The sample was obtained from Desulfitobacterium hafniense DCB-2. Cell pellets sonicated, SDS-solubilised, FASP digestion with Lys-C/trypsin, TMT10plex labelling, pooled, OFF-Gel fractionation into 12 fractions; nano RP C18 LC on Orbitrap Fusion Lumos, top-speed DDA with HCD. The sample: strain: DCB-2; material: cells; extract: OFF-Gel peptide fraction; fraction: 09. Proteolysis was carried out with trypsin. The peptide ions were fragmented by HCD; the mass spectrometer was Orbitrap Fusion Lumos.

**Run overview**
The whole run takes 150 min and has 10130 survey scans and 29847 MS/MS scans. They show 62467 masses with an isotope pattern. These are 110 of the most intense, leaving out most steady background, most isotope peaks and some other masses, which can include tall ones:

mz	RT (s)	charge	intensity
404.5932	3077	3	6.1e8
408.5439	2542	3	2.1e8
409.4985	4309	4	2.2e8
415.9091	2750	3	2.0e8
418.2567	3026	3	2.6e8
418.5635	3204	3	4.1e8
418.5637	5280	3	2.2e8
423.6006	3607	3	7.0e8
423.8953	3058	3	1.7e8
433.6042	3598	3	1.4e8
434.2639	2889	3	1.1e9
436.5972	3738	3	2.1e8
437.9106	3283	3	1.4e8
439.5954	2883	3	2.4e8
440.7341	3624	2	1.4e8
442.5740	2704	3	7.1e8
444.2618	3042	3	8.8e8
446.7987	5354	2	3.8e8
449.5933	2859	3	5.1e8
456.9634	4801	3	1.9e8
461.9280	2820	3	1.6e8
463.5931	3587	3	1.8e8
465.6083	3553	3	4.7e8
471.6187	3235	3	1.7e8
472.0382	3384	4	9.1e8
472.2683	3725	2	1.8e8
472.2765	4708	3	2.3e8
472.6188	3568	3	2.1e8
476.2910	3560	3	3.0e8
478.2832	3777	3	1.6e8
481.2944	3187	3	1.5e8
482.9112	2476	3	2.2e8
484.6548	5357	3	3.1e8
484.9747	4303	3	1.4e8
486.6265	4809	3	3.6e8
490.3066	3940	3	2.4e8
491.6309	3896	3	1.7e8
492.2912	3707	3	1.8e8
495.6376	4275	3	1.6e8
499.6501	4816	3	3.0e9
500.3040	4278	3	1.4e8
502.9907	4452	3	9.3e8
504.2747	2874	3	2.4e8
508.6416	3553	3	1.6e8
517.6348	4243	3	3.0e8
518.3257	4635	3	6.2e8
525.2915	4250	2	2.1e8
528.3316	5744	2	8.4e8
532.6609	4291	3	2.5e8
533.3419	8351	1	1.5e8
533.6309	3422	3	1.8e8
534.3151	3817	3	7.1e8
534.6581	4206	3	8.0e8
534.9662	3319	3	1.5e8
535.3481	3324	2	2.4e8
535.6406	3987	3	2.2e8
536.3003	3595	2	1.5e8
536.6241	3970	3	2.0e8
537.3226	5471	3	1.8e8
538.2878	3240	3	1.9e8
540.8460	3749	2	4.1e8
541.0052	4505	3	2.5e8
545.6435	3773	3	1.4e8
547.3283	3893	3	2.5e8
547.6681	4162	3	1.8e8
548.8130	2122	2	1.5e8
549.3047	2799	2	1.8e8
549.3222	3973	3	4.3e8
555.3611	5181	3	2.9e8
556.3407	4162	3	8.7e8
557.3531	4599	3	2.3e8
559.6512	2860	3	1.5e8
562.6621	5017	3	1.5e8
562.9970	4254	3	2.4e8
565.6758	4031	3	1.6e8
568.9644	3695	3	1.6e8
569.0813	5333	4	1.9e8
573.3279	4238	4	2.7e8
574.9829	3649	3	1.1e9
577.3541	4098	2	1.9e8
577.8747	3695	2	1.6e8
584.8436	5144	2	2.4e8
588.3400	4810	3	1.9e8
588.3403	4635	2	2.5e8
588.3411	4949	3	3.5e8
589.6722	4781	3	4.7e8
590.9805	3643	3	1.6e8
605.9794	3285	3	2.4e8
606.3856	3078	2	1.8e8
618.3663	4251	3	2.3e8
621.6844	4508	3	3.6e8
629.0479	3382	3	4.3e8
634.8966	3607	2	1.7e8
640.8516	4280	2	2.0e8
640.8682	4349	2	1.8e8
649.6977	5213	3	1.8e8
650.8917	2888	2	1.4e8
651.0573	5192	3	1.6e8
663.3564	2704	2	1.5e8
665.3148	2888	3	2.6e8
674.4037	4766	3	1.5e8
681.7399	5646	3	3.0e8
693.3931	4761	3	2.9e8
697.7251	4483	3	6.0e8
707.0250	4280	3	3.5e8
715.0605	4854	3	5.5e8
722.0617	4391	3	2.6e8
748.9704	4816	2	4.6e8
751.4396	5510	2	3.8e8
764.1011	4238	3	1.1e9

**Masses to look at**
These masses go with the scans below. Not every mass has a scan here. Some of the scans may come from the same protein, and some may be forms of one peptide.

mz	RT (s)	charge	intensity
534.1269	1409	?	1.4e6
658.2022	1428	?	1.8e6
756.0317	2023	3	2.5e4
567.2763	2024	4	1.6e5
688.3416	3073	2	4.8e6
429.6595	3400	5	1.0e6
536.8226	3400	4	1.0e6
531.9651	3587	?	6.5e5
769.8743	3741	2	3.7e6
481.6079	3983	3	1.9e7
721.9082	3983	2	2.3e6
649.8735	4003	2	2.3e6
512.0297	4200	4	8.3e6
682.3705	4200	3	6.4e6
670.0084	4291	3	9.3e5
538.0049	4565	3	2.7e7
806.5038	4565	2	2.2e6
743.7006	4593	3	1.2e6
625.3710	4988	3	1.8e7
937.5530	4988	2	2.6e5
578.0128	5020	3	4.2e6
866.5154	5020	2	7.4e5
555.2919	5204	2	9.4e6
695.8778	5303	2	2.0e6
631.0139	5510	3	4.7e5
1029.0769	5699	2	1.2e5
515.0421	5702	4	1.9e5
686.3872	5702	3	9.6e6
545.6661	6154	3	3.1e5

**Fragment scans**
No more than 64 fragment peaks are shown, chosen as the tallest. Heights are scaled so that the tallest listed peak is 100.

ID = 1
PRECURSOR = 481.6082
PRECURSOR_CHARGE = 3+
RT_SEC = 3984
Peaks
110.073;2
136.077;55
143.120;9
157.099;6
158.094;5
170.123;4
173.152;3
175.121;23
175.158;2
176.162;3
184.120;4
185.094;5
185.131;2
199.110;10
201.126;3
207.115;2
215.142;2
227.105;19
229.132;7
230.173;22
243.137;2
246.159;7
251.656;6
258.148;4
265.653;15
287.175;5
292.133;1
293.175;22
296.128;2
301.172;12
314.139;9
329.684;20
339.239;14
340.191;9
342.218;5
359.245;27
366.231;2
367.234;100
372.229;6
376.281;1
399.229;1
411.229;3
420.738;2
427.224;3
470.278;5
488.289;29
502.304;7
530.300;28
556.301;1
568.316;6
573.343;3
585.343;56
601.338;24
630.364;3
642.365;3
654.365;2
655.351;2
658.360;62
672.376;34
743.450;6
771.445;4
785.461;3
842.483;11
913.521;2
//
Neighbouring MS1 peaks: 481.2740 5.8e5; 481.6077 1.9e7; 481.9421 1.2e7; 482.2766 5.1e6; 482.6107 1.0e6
Proposed peptide: [+229.1629]-HYAGISPELAR (confidence 0.99)
Assigned peaks: 367.234 -> b1 | 658.360 -> b4 | 585.343 -> y5 | 136.077 -> immonium Y | 672.376 -> y6 | 488.289 -> y4 | 530.300 -> b2 | 359.245 -> y3 | 601.338 -> b3 | 175.121 -> y1 | 230.173 -> intact tag | 293.175 -> y5 2+ | 329.684 -> b4 2+ | 227.105 -> int(PE) | 265.653 -> b2 2+ | 339.239 -> a1 | 301.172 -> b3 2+ | 842.483 -> y8 | 199.110 -> int(PE-CO) | 314.139 -> int(SPE) | 340.191 -> int(PEL) | 502.304 -> a2 | 229.132 -> y2-NH3 | 246.159 -> y2 | 157.099 -> int(SP-CO) | 743.450 -> a5 | 568.316 -> y5-NH3 | 342.218 -> y3-NH3 | 158.094 -> y1-NH3 | 185.094 -> int(SP) | 470.278 -> y4-H2O | 184.120 -> b1 2+ | 771.445 -> b5 | 258.148 -> int(GIS) | 573.343 -> a3 | 630.364 -> a4 | 411.229 -> int(PELA) | 785.461 -> y7 | 201.126 -> int(IS) | 427.224 -> int(ISPE) | 913.521 -> y9 | 296.128 -> int(SPE-H2O) | 185.131 -> int(LA) | 110.073 -> immonium H | 655.351 -> y6-NH3 | 654.365 -> y6-H2O | 215.142 -> int(EL-CO) | 420.738 -> b6-H2O 2+ | 243.137 -> int(EL) | 292.133 -> int(YAG)

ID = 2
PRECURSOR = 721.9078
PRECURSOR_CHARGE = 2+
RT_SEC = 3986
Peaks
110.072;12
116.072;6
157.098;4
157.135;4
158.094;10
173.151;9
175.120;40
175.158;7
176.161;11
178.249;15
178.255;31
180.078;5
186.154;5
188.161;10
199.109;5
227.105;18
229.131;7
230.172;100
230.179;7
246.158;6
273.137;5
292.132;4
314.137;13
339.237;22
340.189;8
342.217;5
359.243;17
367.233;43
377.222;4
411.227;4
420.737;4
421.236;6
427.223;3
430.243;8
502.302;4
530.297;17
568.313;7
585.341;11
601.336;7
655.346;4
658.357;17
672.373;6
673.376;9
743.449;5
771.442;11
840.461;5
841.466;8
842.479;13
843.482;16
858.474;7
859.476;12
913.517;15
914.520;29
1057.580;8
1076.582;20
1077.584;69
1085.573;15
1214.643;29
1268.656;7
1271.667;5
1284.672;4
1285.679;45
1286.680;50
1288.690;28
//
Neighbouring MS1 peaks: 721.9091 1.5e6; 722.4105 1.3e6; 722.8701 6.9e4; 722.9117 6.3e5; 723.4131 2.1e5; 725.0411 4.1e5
The same neutral mass as scan 1, in a different charge state and at about the same time. Recurring here: scan 1's b5, y1, y2, y3, y5, y6, y8 and y9.
Proposed peptide: [+229.1629]-HYAGISPELAR (confidence 0.99)
Assigned peaks: 230.172 -> intact tag | 367.233 -> b1 | 175.120 -> y1 | 339.237 -> a1 | 1076.582 -> y10 | 658.357 -> b4 | 359.243 -> y3 | 530.297 -> b2 | 913.517 -> y9 | 314.137 -> int(SPE) | 842.479 -> y8 | 110.072 -> immonium H | 585.341 -> y5 | 771.442 -> b5 | 158.094 -> y1-NH3 | 340.189 -> int(PEL) | 601.336 -> b3 | 229.131 -> y2-NH3 | 858.474 -> b6 | 568.313 -> y5-NH3 | 672.373 -> y6 | 246.158 -> y2 | 342.217 -> y3-NH3 | 743.449 -> a5 | 840.461 -> b6-H2O | 292.132 -> int(YAG) | 411.227 -> int(PELA) | 420.737 -> b6-H2O 2+ | 377.222 -> b5-H2O 2+ | 655.346 -> y6-NH3 | 502.302 -> a2 | 427.223 -> int(ISPE)

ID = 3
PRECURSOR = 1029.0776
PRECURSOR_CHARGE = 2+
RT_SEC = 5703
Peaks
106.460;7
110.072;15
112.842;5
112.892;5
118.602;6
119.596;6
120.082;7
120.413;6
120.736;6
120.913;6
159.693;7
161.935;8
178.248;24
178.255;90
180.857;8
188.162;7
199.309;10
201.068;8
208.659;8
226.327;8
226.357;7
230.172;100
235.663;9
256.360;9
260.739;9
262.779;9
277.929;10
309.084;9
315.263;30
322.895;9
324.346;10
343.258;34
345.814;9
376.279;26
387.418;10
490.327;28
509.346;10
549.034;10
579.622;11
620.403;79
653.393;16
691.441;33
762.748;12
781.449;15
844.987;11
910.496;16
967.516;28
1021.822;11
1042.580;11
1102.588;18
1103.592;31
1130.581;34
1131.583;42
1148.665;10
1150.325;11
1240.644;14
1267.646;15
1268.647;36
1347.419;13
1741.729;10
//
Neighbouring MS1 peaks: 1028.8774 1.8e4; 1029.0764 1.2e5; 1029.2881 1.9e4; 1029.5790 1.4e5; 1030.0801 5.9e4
Proposed peptide: [+229.1629]-IFYQEGYHVAPFK[+229.1629] (confidence 0.99)
Assigned peaks: 230.172 -> intact tag | 620.403 -> y3 | 1131.583 -> b7 isotope | 343.258 -> b1 | 1130.581 -> b7 | 691.441 -> y4 | 315.263 -> a1 | 967.516 -> b6 | 490.327 -> b2 | 376.279 -> y1 | 1102.588 -> a7 | 653.393 -> b3 | 910.496 -> b5 | 1267.646 -> b8 | 110.072 -> immonium H | 781.449 -> b4 | 120.082 -> immonium F

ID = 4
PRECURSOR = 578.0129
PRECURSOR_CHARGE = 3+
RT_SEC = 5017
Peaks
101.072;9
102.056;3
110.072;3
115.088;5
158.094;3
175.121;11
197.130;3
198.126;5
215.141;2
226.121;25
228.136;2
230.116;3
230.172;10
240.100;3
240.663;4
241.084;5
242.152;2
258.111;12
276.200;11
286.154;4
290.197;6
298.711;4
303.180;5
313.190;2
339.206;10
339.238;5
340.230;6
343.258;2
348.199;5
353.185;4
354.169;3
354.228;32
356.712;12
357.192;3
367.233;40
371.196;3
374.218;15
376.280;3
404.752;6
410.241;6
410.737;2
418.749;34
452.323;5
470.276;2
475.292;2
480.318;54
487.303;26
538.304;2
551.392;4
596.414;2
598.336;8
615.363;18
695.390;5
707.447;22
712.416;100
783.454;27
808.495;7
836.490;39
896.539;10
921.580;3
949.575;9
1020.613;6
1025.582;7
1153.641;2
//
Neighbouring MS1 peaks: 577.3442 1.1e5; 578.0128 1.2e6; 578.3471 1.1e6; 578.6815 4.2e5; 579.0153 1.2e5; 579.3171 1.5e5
Proposed peptide: [+229.1629]-HLVQELAPQLAGAR (confidence 0.99)
Assigned peaks: 712.416 -> y7 | 480.318 -> b2 | 367.233 -> b1 | 836.490 -> b5 | 418.749 -> b5 2+ | 354.228 -> b4 2+ | 783.454 -> y8 | 487.303 -> y5 | 226.121 -> int(PQ) | 707.447 -> b4 | 615.363 -> y6 | 374.218 -> y4 | 258.111 -> int(QE) | 356.712 -> y7 2+ | 175.121 -> y1 | 339.206 -> int(PQL) | 896.539 -> y9 | 230.172 -> intact tag | 101.072 -> immonium Q | 949.575 -> b6 | 598.336 -> y6-NH3 | 808.495 -> a5 | 1025.582 -> y10 | 290.197 -> b3 2+ | 410.241 -> int(LAPQ) | 1020.613 -> b7 | 198.126 -> int(PQ-CO) | 303.180 -> y3 | 339.238 -> a1 | 452.323 -> a2 | 695.390 -> y7-NH3 | 348.199 -> y7-NH3 2+ | 551.392 -> a3 | 240.663 -> b2 2+ | 286.154 -> y3-NH3 | 353.185 -> int(QEL-H2O) | 158.094 -> y1-NH3 | 102.056 -> immonium E | 921.580 -> a6 | 240.100 -> int(QE-H2O) | 371.196 -> int(QEL) | 230.116 -> int(QE-CO) | 357.192 -> y4-NH3 | 110.072 -> immonium H | 228.136 -> int(VQ) | 313.190 -> int(QLA) | 1153.641 -> y11 | 470.276 -> y5-NH3 | 242.152 -> int(QL) | 475.292 -> b6 2+ | 538.304 -> int(PQLAGA)

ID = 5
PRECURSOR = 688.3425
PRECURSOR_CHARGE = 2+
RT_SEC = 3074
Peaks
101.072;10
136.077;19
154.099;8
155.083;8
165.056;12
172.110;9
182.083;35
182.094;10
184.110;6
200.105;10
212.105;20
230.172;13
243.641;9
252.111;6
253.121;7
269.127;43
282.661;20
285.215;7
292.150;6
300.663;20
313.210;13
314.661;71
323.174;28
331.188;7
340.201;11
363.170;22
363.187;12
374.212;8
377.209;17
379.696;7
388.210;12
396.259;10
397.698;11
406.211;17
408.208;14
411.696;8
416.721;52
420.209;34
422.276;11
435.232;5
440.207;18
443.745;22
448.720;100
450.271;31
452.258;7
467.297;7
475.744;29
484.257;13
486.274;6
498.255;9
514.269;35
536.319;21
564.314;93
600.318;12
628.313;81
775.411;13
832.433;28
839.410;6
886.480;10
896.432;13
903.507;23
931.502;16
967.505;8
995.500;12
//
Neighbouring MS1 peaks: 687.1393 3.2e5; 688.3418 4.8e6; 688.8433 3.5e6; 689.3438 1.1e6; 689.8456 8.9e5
Proposed peptide: [+229.1629]-M[+15.9949]HNPNGVQAY (confidence 0.99)
Assigned peaks: 448.720 -> b6 2+ | 564.314 -> b3-CH4SO | 628.313 -> b3 | 269.127 -> int(PNG) | 514.269 -> b2 | 182.083 -> y1 | 420.209 -> b5 2+ | 450.271 -> b2-CH4SO | 832.433 -> b6-CH4SO | 363.170 -> y3-H2O | 136.077 -> immonium Y | 440.207 -> b6-NH3 2+ | 377.209 -> b1 | 931.502 -> b7-CH4SO | 230.172 -> intact tag | 896.432 -> b6 | 775.411 -> b5-CH4SO | 995.500 -> b7 | 600.318 -> a3 | 101.072 -> immonium Q | 498.255 -> b7 2+ | 411.696 -> b5-NH3 2+ | 967.505 -> a7 | 253.121 -> y2 | 486.274 -> a2 | 839.410 -> b5

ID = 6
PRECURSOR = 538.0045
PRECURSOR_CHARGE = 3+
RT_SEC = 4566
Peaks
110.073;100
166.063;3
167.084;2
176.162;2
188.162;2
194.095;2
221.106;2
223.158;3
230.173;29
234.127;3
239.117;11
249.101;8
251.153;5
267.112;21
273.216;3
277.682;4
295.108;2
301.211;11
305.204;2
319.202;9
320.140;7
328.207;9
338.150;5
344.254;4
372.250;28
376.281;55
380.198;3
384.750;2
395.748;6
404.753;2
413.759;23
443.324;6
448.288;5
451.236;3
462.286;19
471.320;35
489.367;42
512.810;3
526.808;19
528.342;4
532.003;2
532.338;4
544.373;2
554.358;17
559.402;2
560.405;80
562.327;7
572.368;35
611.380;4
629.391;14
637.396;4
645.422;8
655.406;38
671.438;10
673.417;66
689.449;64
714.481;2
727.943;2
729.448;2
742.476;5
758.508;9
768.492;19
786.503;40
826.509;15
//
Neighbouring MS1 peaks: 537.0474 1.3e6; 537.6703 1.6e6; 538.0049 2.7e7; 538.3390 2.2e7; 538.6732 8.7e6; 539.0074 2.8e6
Proposed peptide: [+229.1629]-AAVTTLHEALK[+229.1629] (confidence 0.99)
Assigned peaks: 110.073 -> immonium H | 560.405 -> y3 | 673.417 -> b5 | 689.449 -> y4 | 376.281 -> y1 | 489.367 -> y2 | 786.503 -> b6 | 655.406 -> b5-H2O | 471.320 -> b3 | 572.368 -> b4 | 230.173 -> intact tag | 372.250 -> b2 | 413.759 -> y5 2+ | 267.112 -> int(HE) | 526.808 -> b8 2+ | 768.492 -> b6-H2O | 462.286 -> b7 2+ | 554.358 -> b4-H2O | 826.509 -> y5 | 239.117 -> int(HE-CO) | 301.211 -> b1 | 671.438 -> y4-H2O | 758.508 -> a6 | 645.422 -> a5 | 249.101 -> int(HE-H2O) | 562.327 -> b9 2+ | 320.140 -> int(HEA-H2O) | 443.324 -> a3 | 251.153 -> int(LH) | 338.150 -> int(HEA) | 344.254 -> a2 | 273.216 -> a1 | 223.158 -> int(LH-CO) | 380.198 -> int(LHE) | 451.236 -> int(LHEA) | 544.373 -> a4 | 404.753 -> y5-H2O 2+ | 532.003 -> precursor-H2O 3+

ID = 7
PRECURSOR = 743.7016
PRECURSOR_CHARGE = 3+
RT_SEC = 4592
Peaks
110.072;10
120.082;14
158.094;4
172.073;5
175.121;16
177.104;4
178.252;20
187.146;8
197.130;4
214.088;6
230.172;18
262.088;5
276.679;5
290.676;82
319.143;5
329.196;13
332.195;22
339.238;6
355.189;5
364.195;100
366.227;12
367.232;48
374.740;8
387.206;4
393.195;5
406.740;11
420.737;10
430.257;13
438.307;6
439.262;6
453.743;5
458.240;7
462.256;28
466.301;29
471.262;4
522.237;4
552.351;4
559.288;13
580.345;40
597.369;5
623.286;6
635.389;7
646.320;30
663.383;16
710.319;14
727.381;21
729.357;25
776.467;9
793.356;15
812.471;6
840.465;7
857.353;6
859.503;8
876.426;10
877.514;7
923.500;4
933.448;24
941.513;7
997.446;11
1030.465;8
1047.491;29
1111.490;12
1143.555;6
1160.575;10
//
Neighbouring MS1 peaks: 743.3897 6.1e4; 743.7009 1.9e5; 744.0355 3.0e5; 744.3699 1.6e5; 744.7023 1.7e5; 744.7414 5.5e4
Proposed peptide: [+229.1629]-HVNM[+15.9949]LTLNGFM[+31.9898]STEAMR (confidence 0.45); [+229.1629]-HVNM[+15.9949]LTLNGFMSTEAM[+31.9898]R (confidence 0.40)
These differ only in where the modification sits.
Assigned peaks, taking the likeliest candidate: 364.195 -> b4 2+ | 290.676 -> b3 2+ | 367.232 -> b1 | 580.345 -> b3 | 466.301 -> b2 | 462.256 -> b6-H2O 2+ | 727.381 -> b4 | 230.172 -> intact tag | 175.121 -> y1 | 663.383 -> b4-CH4SO | 120.082 -> immonium F | 110.072 -> immonium H | 420.737 -> b5 2+ | 776.467 -> b5-CH4SO | 877.514 -> b6-CH4SO | 941.513 -> b6 | 840.465 -> b5 | 438.307 -> a2 | 339.238 -> a1 | 857.353 -> y7 | 812.471 -> a5 | 172.073 -> int(NG) | 319.143 -> int(NGF) | 262.088 -> int(NM[+15.9949]) | 355.189 -> b4-H2O 2+ | 923.500 -> b6-H2O | 471.262 -> b6 2+ | 158.094 -> y1-NH3 | 552.351 -> a3

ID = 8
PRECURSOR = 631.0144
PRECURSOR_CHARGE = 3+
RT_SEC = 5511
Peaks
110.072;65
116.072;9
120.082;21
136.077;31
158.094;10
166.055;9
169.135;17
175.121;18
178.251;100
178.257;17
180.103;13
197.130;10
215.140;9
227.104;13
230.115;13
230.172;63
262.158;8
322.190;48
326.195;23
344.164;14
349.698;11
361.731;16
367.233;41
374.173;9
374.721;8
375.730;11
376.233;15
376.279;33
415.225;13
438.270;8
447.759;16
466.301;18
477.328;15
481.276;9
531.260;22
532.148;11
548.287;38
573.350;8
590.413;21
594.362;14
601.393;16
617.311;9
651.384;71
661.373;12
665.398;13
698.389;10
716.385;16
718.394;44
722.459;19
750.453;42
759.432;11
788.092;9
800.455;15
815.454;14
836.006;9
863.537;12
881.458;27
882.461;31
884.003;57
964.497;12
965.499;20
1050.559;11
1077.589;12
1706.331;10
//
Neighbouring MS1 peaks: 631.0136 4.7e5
Proposed peptide: [+229.1629]-HVAGGVLM[+15.9949]YGIPEFR (confidence 0.99)
Assigned peaks: 651.384 -> b5 | 110.072 -> immonium H | 230.172 -> intact tag | 322.190 -> y2 | 718.394 -> y6 | 750.453 -> b6 | 367.233 -> b1 | 548.287 -> y4 | 136.077 -> immonium Y | 881.458 -> y7 | 326.195 -> b5 2+ | 531.260 -> y4-NH3 | 120.082 -> immonium F | 722.459 -> a6 | 466.301 -> b2 | 175.121 -> y1 | 594.362 -> b4 | 227.104 -> int(PE) | 964.497 -> y8-CH4SO | 863.537 -> b7 | 1077.589 -> y9-CH4SO | 661.373 -> y5 | 375.730 -> b6 2+ | 158.094 -> y1-NH3 | 374.173 -> int(PEF)

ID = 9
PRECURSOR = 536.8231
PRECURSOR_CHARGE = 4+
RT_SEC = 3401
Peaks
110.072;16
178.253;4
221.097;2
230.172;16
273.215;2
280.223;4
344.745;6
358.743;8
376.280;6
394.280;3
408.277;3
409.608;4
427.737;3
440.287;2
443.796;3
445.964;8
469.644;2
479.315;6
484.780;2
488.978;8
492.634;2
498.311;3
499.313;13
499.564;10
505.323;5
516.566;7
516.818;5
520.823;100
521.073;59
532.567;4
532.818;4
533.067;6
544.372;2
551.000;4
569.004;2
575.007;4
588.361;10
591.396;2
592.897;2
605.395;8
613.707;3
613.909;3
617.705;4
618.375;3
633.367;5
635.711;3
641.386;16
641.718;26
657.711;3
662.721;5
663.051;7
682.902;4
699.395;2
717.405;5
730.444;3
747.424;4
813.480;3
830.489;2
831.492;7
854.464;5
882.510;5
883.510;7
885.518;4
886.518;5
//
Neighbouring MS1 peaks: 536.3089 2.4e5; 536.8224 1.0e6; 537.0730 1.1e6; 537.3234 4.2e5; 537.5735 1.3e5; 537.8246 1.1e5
Proposed peptide: [+229.1629]-K[+229.1629]EVAALRHEM[+15.9949]EK[+229.1629] (confidence 0.90)
Assigned peaks: 520.823 -> precursor-CH4SO 4+ | 521.073 -> precursor-CH4SO 4+ isotope | 230.172 -> intact tag | 110.072 -> immonium H | 588.361 -> y3-CH4SO | 605.395 -> b7-NH3 2+ | 358.743 -> b2 2+ | 479.315 -> b5 2+ | 533.067 -> precursor-NH3 4+ 2nd isotope | 376.280 -> y1 | 717.405 -> y4-CH4SO | 505.323 -> y2 | 854.464 -> y5-CH4SO | 532.818 -> precursor-NH3 4+ isotope | 532.567 -> precursor-NH3 4+ | 409.608 -> b7 3+ | 443.796 -> b4 2+ | 613.909 -> b7 2+ | 408.277 -> b3 2+ | 498.311 -> b9 3+

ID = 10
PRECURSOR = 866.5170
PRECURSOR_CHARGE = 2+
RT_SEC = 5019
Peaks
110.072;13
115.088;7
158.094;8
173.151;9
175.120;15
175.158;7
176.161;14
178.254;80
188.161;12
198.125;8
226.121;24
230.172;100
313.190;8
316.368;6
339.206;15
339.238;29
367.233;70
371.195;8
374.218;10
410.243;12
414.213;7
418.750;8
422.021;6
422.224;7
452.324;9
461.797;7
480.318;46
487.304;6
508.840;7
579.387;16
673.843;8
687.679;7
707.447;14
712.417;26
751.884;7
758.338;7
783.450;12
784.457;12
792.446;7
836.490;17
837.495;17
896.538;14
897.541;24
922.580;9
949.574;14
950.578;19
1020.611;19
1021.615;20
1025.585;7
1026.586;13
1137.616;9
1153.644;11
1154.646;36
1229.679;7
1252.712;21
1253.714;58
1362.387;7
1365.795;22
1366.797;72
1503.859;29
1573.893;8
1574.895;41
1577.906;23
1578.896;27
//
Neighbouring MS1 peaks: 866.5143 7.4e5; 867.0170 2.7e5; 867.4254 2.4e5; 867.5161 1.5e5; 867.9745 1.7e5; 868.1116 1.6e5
The same neutral mass as scan 4, in a different charge state and at about the same time. Shared peaks include scan 4's y1, y4, y5, y7, y8, y9, y10 and y11.
Proposed peptide: [+229.1629]-HLVQELAPQLAGAR (confidence 0.99)
Assigned peaks: 230.172 -> intact tag | 367.233 -> b1 | 480.318 -> b2 | 339.238 -> a1 | 712.417 -> y7 | 1365.795 -> y13 | 1252.712 -> y12 | 1021.615 -> b7 isotope | 1020.611 -> b7 | 837.495 -> b5 isotope | 836.490 -> b5 | 579.387 -> b3 | 175.120 -> y1 | 339.206 -> int(PQL) | 707.447 -> b4 | 896.538 -> y9 | 949.574 -> b6 | 110.072 -> immonium H | 410.243 -> int(LAPQ) | 783.450 -> y8 | 1153.644 -> y11 | 374.218 -> y4 | 452.324 -> a2 | 158.094 -> y1-NH3 | 313.190 -> int(QLA) | 371.195 -> int(QEL) | 1025.585 -> y10 | 487.304 -> y5

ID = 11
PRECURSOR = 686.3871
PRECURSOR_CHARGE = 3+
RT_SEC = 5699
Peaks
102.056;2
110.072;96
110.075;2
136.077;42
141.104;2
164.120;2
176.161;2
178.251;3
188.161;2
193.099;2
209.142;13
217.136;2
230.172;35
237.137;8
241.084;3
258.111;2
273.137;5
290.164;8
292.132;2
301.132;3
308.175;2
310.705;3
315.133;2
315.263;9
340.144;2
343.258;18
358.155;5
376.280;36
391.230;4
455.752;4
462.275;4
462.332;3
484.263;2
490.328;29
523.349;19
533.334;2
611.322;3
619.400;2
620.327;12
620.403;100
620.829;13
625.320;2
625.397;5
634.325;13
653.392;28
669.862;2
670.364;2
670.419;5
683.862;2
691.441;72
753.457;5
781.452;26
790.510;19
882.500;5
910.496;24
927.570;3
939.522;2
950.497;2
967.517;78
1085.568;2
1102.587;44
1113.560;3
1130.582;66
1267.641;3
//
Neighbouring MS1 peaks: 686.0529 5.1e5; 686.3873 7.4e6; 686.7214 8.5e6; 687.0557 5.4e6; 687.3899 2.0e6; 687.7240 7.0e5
Same neutral mass as scan 3, in a different charge state and at about the same time. Recurring here: that scan's b4, b5, b6, b7, b8, y1, y3 and y4.
Proposed peptide: [+229.1629]-IFYQEGYHVAPFK[+229.1629] (confidence 0.99)
Assigned peaks: 620.403 -> y3 | 110.072 -> immonium H | 967.517 -> b6 | 691.441 -> y4 | 1130.582 -> b7 | 1102.587 -> a7 | 136.077 -> immonium Y | 376.280 -> y1 | 230.172 -> intact tag | 490.328 -> b2 | 653.392 -> b3 | 781.452 -> b4 | 910.496 -> b5 | 790.510 -> y5 | 523.349 -> y2 | 343.258 -> b1 | 634.325 -> b8 2+ | 209.142 -> int(HV-CO) | 315.263 -> a1 | 237.137 -> int(HV) | 882.500 -> a5 | 753.457 -> a4 | 358.155 -> int(GYH) | 273.137 -> int(YH-CO) | 625.397 -> a3 | 310.705 -> y3 2+ | 927.570 -> y6 | 301.132 -> int(YH) | 1113.560 -> b7-NH3 | 462.332 -> a2 | 1267.641 -> b8 | 950.497 -> b6-NH3 | 683.862 -> b9 2+ | 939.522 -> a6 | 308.175 -> int(HVA) | 258.111 -> int(QE) | 102.056 -> immonium E | 625.320 -> b8-H2O 2+ | 292.132 -> int(YQ) | 315.133 -> int(QEG)

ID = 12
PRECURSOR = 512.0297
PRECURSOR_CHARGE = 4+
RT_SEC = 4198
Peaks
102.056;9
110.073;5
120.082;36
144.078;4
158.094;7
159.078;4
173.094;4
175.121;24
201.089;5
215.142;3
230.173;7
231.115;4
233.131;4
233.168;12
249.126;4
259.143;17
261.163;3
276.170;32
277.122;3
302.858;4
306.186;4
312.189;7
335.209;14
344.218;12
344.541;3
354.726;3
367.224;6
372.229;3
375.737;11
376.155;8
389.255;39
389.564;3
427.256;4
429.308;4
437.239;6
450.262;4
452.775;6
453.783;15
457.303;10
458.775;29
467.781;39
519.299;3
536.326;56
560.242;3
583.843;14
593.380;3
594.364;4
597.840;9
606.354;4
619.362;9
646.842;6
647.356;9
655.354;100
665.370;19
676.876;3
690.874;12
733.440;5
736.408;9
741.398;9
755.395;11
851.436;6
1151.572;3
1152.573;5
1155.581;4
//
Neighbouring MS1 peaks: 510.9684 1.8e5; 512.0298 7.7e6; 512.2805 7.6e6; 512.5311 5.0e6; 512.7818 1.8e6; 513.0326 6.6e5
Proposed peptide: [+229.1629]-NIHRPSPYDAEFITR (confidence 0.99)
Assigned peaks: 655.354 -> b9 2+ | 536.326 -> y4 | 467.781 -> b6 2+ | 389.255 -> y3 | 120.082 -> immonium F | 276.170 -> y2 | 458.775 -> b6-H2O 2+ | 175.121 -> y1 | 665.370 -> y5 | 259.143 -> y2-NH3 | 690.874 -> b10 2+ | 233.168 -> int(FI-CO) | 344.218 -> b1 | 375.737 -> b4 2+ | 755.395 -> b11 2+ | 457.303 -> b2 | 647.356 -> y5-H2O | 102.056 -> immonium E | 597.840 -> b8 2+ | 736.408 -> y6 | 376.155 -> int(PYD) | 312.189 -> b6 3+ | 158.094 -> y1-NH3 | 230.173 -> intact tag | 437.239 -> b9 3+ | 646.842 -> b9-NH3 2+ | 851.436 -> y7 | 367.224 -> b4-NH3 2+ | 733.440 -> b4-NH3 | 201.089 -> int(AE) | 110.073 -> immonium H | 429.308 -> a2 | 594.364 -> b3 | 249.126 -> int(EF-CO) | 173.094 -> int(AE-CO) | 344.541 -> b7 3+ | 261.163 -> int(FI) | 372.229 -> y3-NH3 | 277.122 -> int(EF) | 215.142 -> int(IT) | 519.299 -> y4-NH3 | 560.242 -> int(PSPYD)

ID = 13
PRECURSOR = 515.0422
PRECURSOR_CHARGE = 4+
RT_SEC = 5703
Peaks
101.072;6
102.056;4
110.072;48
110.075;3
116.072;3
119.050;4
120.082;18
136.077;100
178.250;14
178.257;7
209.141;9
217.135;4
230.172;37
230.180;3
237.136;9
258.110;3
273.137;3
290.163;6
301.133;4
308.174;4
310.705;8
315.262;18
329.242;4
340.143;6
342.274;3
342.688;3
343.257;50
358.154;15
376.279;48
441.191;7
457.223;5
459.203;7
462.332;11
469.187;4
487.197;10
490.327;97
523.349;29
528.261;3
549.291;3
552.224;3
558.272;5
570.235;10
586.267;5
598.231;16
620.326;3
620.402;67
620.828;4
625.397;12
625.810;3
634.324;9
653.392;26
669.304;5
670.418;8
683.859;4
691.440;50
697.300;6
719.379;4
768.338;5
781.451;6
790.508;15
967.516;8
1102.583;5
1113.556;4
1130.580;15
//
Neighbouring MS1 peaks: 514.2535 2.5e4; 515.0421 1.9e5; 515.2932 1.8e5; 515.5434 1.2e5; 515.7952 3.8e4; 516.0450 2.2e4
Same neutral mass as scan 11, at another charge and at about the same time. Recurring here: that scan's b8 2+, b9 2+, y1, y2, y3, y3 2+, y4 and y5.
Proposed peptide: [+229.1629]-IFYQEGYHVAPFK[+229.1629] (confidence 0.99)
Assigned peaks: 136.077 -> immonium Y | 490.327 -> b2 | 620.402 -> y3 | 343.257 -> b1 | 691.440 -> y4 | 376.279 -> y1 | 110.072 -> immonium H | 230.172 -> intact tag | 523.349 -> y2 | 653.392 -> b3 | 120.082 -> immonium F | 315.262 -> a1 | 358.154 -> int(GYH) | 1130.580 -> b7 | 790.508 -> y5 | 625.397 -> a3 | 462.332 -> a2 | 487.197 -> int(EGYH) | 209.141 -> int(HV-CO) | 634.324 -> b8 2+ | 237.136 -> int(HV) | 310.705 -> y3 2+ | 967.516 -> b6 | 781.451 -> b4 | 101.072 -> immonium Q | 1102.583 -> a7 | 457.223 -> int(GYHV) | 1113.556 -> b7-NH3 | 301.133 -> int(YH) | 102.056 -> immonium E | 683.859 -> b9 2+ | 308.174 -> int(HVA) | 719.379 -> b10 2+ | 273.137 -> int(YH-CO) | 625.810 -> b8-NH3 2+ | 258.110 -> int(QE)

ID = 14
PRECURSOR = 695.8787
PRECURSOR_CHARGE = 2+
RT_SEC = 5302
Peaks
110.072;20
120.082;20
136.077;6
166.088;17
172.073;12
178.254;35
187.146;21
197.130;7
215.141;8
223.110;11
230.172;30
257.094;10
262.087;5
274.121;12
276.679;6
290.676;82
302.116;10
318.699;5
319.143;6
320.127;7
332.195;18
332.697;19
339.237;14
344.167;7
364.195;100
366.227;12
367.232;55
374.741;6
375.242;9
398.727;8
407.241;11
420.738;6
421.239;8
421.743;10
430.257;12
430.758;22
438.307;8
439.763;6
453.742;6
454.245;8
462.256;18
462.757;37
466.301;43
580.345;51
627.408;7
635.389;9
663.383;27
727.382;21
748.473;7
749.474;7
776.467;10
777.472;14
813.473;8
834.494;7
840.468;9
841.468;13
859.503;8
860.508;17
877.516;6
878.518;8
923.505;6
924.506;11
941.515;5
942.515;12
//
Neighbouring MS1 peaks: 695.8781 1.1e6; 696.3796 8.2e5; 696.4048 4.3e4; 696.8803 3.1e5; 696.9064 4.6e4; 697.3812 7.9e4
Proposed peptide: [+229.1629]-HVNM[+15.9949]LTLNGF (confidence 0.99)
Assigned peaks: 367.232 -> b1 | 580.345 -> b3 | 466.301 -> b2 | 230.172 -> intact tag | 663.383 -> b4-CH4SO | 727.382 -> b4 | 120.082 -> immonium F | 110.072 -> immonium H | 462.256 -> b6-H2O 2+ | 166.088 -> y1 | 339.237 -> a1 | 223.110 -> y2 | 776.467 -> b5-CH4SO | 840.468 -> b5 | 438.307 -> a2 | 320.127 -> y3-NH3 | 319.143 -> y3-H2O | 877.516 -> b6-CH4SO | 420.738 -> b5 2+ | 923.505 -> b6-H2O | 941.515 -> b6

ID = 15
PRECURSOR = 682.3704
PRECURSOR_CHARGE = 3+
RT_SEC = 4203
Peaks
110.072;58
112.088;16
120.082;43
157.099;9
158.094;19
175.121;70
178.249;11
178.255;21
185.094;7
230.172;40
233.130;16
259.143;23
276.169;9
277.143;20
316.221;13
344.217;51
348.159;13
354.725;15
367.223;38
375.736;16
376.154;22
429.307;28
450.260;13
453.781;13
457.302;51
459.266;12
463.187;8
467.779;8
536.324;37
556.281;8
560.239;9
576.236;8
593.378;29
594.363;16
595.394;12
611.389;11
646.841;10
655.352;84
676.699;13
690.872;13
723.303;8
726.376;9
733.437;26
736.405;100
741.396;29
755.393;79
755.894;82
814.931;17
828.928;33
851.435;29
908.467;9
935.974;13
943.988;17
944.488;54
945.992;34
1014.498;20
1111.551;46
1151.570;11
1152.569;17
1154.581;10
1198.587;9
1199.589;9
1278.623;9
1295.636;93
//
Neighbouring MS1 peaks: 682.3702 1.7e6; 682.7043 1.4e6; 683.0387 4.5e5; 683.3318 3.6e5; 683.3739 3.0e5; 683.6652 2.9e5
Same neutral mass as scan 12, at another charge and at about the same time. The peaks in common include that scan's b9 2+, b10 2+, b11 2+, y1, y2, y4, y6 and y7.
Proposed peptide: [+229.1629]-NIHRPSPYDAEFITR (confidence 0.99)
Assigned peaks: 736.405 -> y6 | 1295.636 -> y11 | 655.352 -> b9 2+ | 755.894 -> b11 2+ isotope | 755.393 -> b11 2+ | 175.121 -> y1 | 110.072 -> immonium H | 457.302 -> b2 | 344.217 -> b1 | 1111.551 -> y9 | 120.082 -> immonium F | 230.172 -> intact tag | 367.223 -> b4-NH3 2+ | 536.324 -> y4 | 828.928 -> b12 2+ | 851.435 -> y7 | 429.307 -> a2 | 733.437 -> b4-NH3 | 259.143 -> y2-NH3 | 376.154 -> int(PYD) | 1014.498 -> y8 | 158.094 -> y1-NH3 | 594.363 -> b3 | 375.736 -> b4 2+ | 112.088 -> immonium R-NH3 | 348.159 -> int(SPY) | 690.872 -> b10 2+ | 676.699 -> precursor-NH3 3+ | 316.221 -> a1 | 459.266 -> b6-NH3 2+ | 646.841 -> b9-NH3 2+ | 726.376 -> y12 2+ | 1199.589 -> y10 isotope | 157.099 -> int(PS-CO) | 276.169 -> y2 | 560.239 -> int(PSPYD) | 1278.623 -> y11-NH3 | 1198.587 -> y10 | 576.236 -> int(PYDAE) | 463.187 -> int(SPYD) | 467.779 -> b6 2+ | 556.281 -> y9 2+ | 723.303 -> int(PYDAEF) | 185.094 -> int(PS)

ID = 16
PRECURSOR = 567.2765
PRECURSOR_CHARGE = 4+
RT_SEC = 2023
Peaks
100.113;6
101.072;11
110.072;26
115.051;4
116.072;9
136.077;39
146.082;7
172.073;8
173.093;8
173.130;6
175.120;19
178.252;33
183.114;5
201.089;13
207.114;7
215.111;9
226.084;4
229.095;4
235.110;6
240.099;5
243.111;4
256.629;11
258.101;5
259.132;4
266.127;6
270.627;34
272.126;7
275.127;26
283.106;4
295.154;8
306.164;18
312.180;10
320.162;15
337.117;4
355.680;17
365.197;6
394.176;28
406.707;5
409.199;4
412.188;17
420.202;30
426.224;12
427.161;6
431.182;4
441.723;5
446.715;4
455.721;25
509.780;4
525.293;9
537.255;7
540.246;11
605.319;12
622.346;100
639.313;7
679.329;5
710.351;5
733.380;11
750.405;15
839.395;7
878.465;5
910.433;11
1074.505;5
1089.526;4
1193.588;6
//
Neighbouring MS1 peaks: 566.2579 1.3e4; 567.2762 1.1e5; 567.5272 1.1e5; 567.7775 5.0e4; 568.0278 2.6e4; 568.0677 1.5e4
Proposed peptide: HHHQVAEAYSGGNQQPVNHR (confidence 0.99)
Assigned peaks: 622.346 -> y5 | 136.077 -> immonium Y | 270.627 -> b4 2+ | 420.202 -> b7 2+ | 394.176 -> b3-H2O | 110.072 -> immonium H | 275.127 -> b2 | 455.721 -> b8 2+ | 175.120 -> y1 | 412.188 -> b3 | 355.680 -> b6 2+ | 750.405 -> y6 | 320.162 -> b5 2+ | 201.089 -> int(AE) | 426.224 -> y3 | 605.319 -> y5-NH3 | 540.246 -> b4 | 101.072 -> immonium Q | 733.380 -> y6-NH3 | 910.433 -> b8 | 312.180 -> y2 | 525.293 -> y4 | 173.093 -> int(AE-CO) | 295.154 -> y2-NH3 | 172.073 -> int(GN) | 207.114 -> int(AY-CO) | 272.126 -> int(AEA) | 537.255 -> b9 2+ | 639.313 -> b5 | 839.395 -> b7 | 266.127 -> int(HQ) | 1193.588 -> y11 | 235.110 -> int(AY) | 365.197 -> int(HQV) | 878.465 -> y7 | 710.351 -> b6 | 1089.526 -> y10-NH3 | 409.199 -> y3-NH3 | 243.111 -> int(NQ) | 446.715 -> b8-H2O 2+ | 229.095 -> int(GGN) | 115.051 -> int(GG)

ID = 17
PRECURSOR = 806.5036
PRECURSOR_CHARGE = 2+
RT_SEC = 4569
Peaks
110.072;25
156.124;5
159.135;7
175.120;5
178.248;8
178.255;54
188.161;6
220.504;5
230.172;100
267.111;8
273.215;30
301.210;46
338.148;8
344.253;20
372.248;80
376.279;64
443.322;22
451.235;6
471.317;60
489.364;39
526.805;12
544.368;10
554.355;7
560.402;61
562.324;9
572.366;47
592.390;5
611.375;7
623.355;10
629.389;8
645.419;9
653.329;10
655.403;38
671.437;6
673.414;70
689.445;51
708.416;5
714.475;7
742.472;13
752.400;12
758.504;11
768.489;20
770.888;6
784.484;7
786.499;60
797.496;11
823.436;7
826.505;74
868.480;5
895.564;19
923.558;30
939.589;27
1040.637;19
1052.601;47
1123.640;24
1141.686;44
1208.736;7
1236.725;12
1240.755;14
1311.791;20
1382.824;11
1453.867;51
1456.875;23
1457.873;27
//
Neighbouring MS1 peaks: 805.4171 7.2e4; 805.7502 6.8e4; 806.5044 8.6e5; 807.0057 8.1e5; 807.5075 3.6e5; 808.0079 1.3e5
The same neutral mass as scan 6, in a different charge state and at about the same time. Shared peaks include that scan's b6, b8 2+, b9 2+, y1, y2, y3, y4 and y5.
Proposed peptide: [+229.1629]-AAVTTLHEALK[+229.1629] (confidence 0.99)
Assigned peaks: 230.172 -> intact tag | 372.248 -> b2 | 826.505 -> y5 | 673.414 -> b5 | 376.279 -> y1 | 560.402 -> y3 | 786.499 -> b6 | 471.317 -> b3 | 689.445 -> y4 | 1052.601 -> b8 | 572.366 -> b4 | 301.210 -> b1 | 1141.686 -> y8 | 489.364 -> y2 | 655.403 -> b5-H2O | 923.558 -> b7 | 273.215 -> a1 | 939.589 -> y6 | 110.072 -> immonium H | 1123.640 -> b9 | 443.322 -> a3 | 344.253 -> a2 | 768.489 -> b6-H2O | 1311.791 -> y10 | 895.564 -> a7 | 1040.637 -> y7 | 1240.755 -> y9 | 1236.725 -> b10 | 526.805 -> b8 2+ | 797.496 -> precursor-H2O 2+ | 758.504 -> a6 | 544.368 -> a4 | 645.419 -> a5 | 562.324 -> b9 2+ | 338.148 -> int(HEA) | 267.111 -> int(HE) | 554.355 -> b4-H2O | 1208.736 -> a10 | 451.235 -> int(LHEA) | 671.437 -> y4-H2O

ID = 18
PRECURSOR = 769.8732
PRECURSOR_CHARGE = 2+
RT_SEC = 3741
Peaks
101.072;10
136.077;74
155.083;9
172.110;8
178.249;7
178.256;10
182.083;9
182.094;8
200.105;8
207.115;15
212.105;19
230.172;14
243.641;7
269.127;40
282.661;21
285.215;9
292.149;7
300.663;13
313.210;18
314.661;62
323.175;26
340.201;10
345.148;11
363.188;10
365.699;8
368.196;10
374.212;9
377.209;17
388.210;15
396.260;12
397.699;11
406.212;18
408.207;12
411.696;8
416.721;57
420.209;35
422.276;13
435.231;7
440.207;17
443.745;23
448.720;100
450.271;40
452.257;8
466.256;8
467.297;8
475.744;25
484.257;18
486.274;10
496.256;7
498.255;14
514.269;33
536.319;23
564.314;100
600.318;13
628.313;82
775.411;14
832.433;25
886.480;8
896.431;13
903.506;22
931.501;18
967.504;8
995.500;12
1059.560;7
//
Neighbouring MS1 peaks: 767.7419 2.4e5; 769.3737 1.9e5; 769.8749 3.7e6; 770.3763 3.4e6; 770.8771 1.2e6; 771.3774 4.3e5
Compared with scan 5, the neutral mass is about 163.06 Da heavier. The peaks in common include that scan's b2, b3, b5 2+, b6, b6 2+, b7, b7 2+ and y1.
Proposed peptide: [+229.1629]-M[+15.9949]HNPNGVQAYY (confidence 0.99)
Assigned peaks: 448.720 -> b6 2+ | 564.314 -> b3-CH4SO | 628.313 -> b3 | 136.077 -> immonium Y | 269.127 -> int(PNG) | 450.271 -> b2-CH4SO | 420.209 -> b5 2+ | 514.269 -> b2 | 832.433 -> b6-CH4SO | 931.501 -> b7-CH4SO | 377.209 -> b1 | 440.207 -> b6-NH3 2+ | 498.255 -> b7 2+ | 230.172 -> intact tag | 775.411 -> b5-CH4SO | 600.318 -> a3 | 896.431 -> b6 | 995.500 -> b7 | 345.148 -> y2 | 368.196 -> int(PNGV) | 101.072 -> immonium Q | 486.274 -> a2 | 182.083 -> y1 | 967.504 -> a7 | 411.696 -> b5-NH3 2+ | 1059.560 -> b8-CH4SO | 496.256 -> b2-H2O

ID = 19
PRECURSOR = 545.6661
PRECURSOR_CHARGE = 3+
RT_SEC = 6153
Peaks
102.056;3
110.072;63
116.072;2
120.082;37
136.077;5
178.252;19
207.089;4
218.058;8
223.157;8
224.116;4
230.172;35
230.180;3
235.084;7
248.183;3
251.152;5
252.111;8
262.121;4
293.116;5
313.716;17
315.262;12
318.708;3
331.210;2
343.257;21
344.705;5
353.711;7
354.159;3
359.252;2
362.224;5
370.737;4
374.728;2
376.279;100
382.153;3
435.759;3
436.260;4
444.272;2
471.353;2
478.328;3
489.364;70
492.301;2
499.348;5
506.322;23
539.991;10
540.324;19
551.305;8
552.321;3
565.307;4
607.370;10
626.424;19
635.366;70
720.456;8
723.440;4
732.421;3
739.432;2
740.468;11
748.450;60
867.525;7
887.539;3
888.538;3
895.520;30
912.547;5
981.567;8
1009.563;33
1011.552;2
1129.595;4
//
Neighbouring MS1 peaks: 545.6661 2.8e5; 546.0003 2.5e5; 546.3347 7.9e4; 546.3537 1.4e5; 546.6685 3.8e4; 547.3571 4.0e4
Proposed peptide: [+229.1629]-IYELFNHIK[+229.1629] (confidence 0.99)
Assigned peaks: 376.279 -> y1 | 489.364 -> y2 | 635.366 -> b3 | 110.072 -> immonium H | 748.450 -> b4 | 120.082 -> immonium F | 230.172 -> intact tag | 1009.563 -> b6 | 895.520 -> b5 | 506.322 -> b2 | 343.257 -> b1 | 540.324 -> precursor-NH3 3+ isotope | 626.424 -> y3 | 313.716 -> y3 2+ | 315.262 -> a1 | 740.468 -> y4 | 607.370 -> a3 | 539.991 -> precursor-NH3 3+ | 720.456 -> a4 | 252.111 -> int(NH) | 981.567 -> a6 | 223.157 -> int(HI-CO) | 867.525 -> a5 | 293.116 -> int(YE) | 251.152 -> int(HI) | 362.224 -> y4-NH3 2+ | 136.077 -> immonium Y | 262.121 -> int(FN) | 370.737 -> y4 2+ | 723.440 -> y4-NH3 | 1129.595 -> b7-NH3 | 224.116 -> int(NH-CO) | 565.307 -> b7-NH3 2+ | 478.328 -> a2 | 887.539 -> y5 | 102.056 -> immonium E | 435.759 -> y5-NH3 2+ | 444.272 -> y5 2+ | 492.301 -> y6-NH3 2+ | 471.353 -> y2-H2O | 359.252 -> y1-NH3

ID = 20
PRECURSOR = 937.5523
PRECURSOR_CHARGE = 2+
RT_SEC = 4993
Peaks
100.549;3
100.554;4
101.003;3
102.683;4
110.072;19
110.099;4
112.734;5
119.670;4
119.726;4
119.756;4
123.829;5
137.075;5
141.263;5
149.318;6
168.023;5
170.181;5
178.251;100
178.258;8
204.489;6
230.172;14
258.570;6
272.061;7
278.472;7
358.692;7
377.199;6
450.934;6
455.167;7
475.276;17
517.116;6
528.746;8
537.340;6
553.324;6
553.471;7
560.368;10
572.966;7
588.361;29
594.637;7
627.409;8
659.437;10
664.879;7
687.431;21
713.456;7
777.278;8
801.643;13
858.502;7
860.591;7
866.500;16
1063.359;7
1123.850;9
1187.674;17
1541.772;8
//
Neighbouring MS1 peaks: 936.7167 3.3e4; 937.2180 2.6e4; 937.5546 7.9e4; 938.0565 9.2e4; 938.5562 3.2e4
Proposed peptide: [+229.1629]-GSTLVPVDYTHVK[+229.1629] (confidence 0.90)
Assigned peaks: 588.361 -> b4 | 687.431 -> b5 | 110.072 -> immonium H | 475.276 -> b3 | 1187.674 -> y8 | 230.172 -> intact tag | 560.368 -> a4 | 659.437 -> a5 | 713.456 -> y4

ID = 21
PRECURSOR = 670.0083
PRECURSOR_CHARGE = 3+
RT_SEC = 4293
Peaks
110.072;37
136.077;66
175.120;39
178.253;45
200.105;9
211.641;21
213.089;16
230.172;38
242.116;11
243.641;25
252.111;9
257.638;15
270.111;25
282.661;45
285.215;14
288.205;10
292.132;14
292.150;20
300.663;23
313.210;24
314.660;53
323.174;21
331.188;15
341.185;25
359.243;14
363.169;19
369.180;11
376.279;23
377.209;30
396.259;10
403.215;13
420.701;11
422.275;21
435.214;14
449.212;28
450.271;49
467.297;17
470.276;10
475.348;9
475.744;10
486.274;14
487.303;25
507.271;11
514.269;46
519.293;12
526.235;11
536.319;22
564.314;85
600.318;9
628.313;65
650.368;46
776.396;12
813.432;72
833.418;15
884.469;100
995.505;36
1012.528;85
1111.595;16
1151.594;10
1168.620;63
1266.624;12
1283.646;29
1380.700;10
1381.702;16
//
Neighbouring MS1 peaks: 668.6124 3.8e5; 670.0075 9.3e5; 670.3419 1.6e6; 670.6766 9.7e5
Against scan 18, the neutral mass is about 469.27 Da heavier. Recurring here: scan 18's b1, b2 and b3.
Proposed peptide: [+229.1629]-M[+15.9949]HNPN[+0.9840]GVQAYYQAIR (confidence 0.99)
Assigned peaks: 884.469 -> y7 | 564.314 -> b3-CH4SO | 1012.528 -> y8 | 813.432 -> y6 | 136.077 -> immonium Y | 628.313 -> b3 | 1168.620 -> y10 | 314.660 -> b3 2+ | 450.271 -> b2-CH4SO | 650.368 -> y5 | 514.269 -> b2 | 175.120 -> y1 | 230.172 -> intact tag | 110.072 -> immonium H | 995.505 -> y8-NH3 | 377.209 -> b1 | 1283.646 -> y11 | 449.212 -> b6 2+ | 270.111 -> int(PN[+0.9840]G) | 487.303 -> y4 | 363.169 -> int(QAY) | 1111.595 -> y9 | 1381.702 -> y12 isotope | 213.089 -> int(PN[+0.9840]) | 833.418 -> b6-CH4SO | 257.638 -> b2 2+ | 292.132 -> int(YQ) | 359.243 -> y3 | 486.274 -> a2 | 776.396 -> b5-CH4SO | 1266.624 -> y11-NH3 | 369.180 -> int(PN[+0.9840]GV) | 526.235 -> int(QAYY) | 420.701 -> b5 2+ | 470.276 -> y4-NH3 | 1151.594 -> y10-NH3 | 1380.700 -> y12 | 288.205 -> y2 | 600.318 -> a3 | 252.111 -> int(HN) | 200.105 -> int(QA)

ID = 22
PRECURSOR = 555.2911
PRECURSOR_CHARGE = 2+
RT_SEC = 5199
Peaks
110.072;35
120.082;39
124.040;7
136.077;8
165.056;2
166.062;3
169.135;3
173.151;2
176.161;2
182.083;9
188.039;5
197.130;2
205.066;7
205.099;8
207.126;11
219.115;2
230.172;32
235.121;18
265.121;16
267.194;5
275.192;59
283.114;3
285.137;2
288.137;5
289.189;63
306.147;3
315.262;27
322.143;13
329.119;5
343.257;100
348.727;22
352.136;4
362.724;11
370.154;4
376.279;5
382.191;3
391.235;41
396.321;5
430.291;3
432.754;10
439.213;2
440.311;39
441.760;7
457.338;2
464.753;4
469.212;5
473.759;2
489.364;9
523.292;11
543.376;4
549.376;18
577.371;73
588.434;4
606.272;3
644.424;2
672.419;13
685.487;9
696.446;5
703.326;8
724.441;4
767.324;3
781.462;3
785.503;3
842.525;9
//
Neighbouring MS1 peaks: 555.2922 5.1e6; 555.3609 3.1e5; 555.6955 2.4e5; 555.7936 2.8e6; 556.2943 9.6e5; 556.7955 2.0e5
Proposed peptide: [+229.1629]-IPHFGM[+15.9949]Y (confidence 0.98)
Assigned peaks: 343.257 -> b1 | 577.371 -> b3 | 391.235 -> b5 2+ | 120.082 -> immonium F | 440.311 -> b2 | 110.072 -> immonium H | 230.172 -> intact tag | 315.262 -> a1 | 235.121 -> int(PH) | 549.376 -> a3 | 265.121 -> y2-CH4SO | 322.143 -> y3-CH4SO | 207.126 -> int(PH-CO) | 362.724 -> b4 2+ | 523.292 -> precursor-CH4SO 2+ | 182.083 -> y1 | 205.099 -> int(FG) | 136.077 -> immonium Y | 703.326 -> y6-CH4SO | 205.066 -> int(GM[+15.9949]) | 696.446 -> a4 | 329.119 -> y2 | 469.212 -> y4-CH4SO | 724.441 -> b4 | 352.136 -> int(FGM[+15.9949]) | 464.753 -> b6 2+ | 781.462 -> b5 | 767.324 -> y6 | 382.191 -> int(PHF) | 606.272 -> y5-CH4SO | 285.137 -> int(HF) | 439.213 -> int(PHFG)

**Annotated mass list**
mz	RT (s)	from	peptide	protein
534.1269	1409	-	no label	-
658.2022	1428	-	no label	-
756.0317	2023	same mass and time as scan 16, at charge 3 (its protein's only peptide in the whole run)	HHHQVAEAYSGGNQQPVNHR	Flagellar protein FliT (B8FTS8) (rests on one peptide)
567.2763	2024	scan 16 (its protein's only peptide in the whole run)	HHHQVAEAYSGGNQQPVNHR	Flagellar protein FliT (B8FTS8) (rests on one peptide)
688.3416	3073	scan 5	[+229.1629]-M[+15.9949]HNPNGVQAY	DEAD/DEAH box helicase domain protein (B8FV51)
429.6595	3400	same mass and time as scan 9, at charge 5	[+229.1629]-K[+229.1629]EVAALRHEM[+15.9949]EK[+229.1629]	rpsB
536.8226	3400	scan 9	[+229.1629]-K[+229.1629]EVAALRHEM[+15.9949]EK[+229.1629]	rpsB
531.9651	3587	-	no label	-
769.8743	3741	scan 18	[+229.1629]-M[+15.9949]HNPNGVQAYY	DEAD/DEAH box helicase domain protein (B8FV51)
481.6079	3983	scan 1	[+229.1629]-HYAGISPELAR	rqcH
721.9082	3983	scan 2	[+229.1629]-HYAGISPELAR	rqcH
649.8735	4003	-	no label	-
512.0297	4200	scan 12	[+229.1629]-NIHRPSPYDAEFITR	DEAD/DEAH box helicase domain protein (B8FV51)
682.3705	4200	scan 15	[+229.1629]-NIHRPSPYDAEFITR	DEAD/DEAH box helicase domain protein (B8FV51)
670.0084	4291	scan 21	[+229.1629]-M[+15.9949]HNPN[+0.9840]GVQAYYQAIR	DEAD/DEAH box helicase domain protein (B8FV51)
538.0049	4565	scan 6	[+229.1629]-AAVTTLHEALK[+229.1629]	DEAD/DEAH box helicase domain protein (B8FV51)
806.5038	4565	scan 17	[+229.1629]-AAVTTLHEALK[+229.1629]	DEAD/DEAH box helicase domain protein (B8FV51)
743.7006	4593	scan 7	[+229.1629]-HVNM[+15.9949]LTLNGFM[+31.9898]STEAMR (site uncertain)	DEAD/DEAH box helicase domain protein (B8FV51)
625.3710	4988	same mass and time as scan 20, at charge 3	[+229.1629]-GSTLVPVDYTHVK[+229.1629]	rqcH
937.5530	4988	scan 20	[+229.1629]-GSTLVPVDYTHVK[+229.1629]	rqcH
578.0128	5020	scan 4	[+229.1629]-HLVQELAPQLAGAR	rqcH
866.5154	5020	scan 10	[+229.1629]-HLVQELAPQLAGAR	rqcH
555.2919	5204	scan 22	[+229.1629]-IPHFGM[+15.9949]Y	DEAD/DEAH box helicase domain protein (B8FV51)
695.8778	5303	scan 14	[+229.1629]-HVNM[+15.9949]LTLNGF	DEAD/DEAH box helicase domain protein (B8FV51)
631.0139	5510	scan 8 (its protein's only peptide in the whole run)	[+229.1629]-HVAGGVLM[+15.9949]YGIPEFR	Glutamate synthase (NADPH), homotetrameric (B8FQ58) (rests on one peptide)
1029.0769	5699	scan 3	[+229.1629]-IFYQEGYHVAPFK[+229.1629]	cobQ
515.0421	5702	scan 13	[+229.1629]-IFYQEGYHVAPFK[+229.1629]	cobQ
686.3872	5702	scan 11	[+229.1629]-IFYQEGYHVAPFK[+229.1629]	cobQ
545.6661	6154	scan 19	[+229.1629]-IYELFNHIK[+229.1629]	DEAD/DEAH box helicase domain protein (B8FV51)

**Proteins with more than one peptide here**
- Scans 1, 2, 4, 10 and 20: 3 peptides of Rqc2 homolog RqcH (rqcH, B8FSE3). These scans cover residues 10-23, 200-210 and 598-610 of its 652 residues.
- Scans 5, 6, 7, 12, 14, 15, 17, 18, 19, 21 and 22: 9 peptides of DEAD/DEAH box helicase domain protein (Dhaf_0631, B8FV51). These scans cover residues 1-15, 194-200, 272-286, 577-585, 1189-1205 and 1553-1563 of its 1740 residues.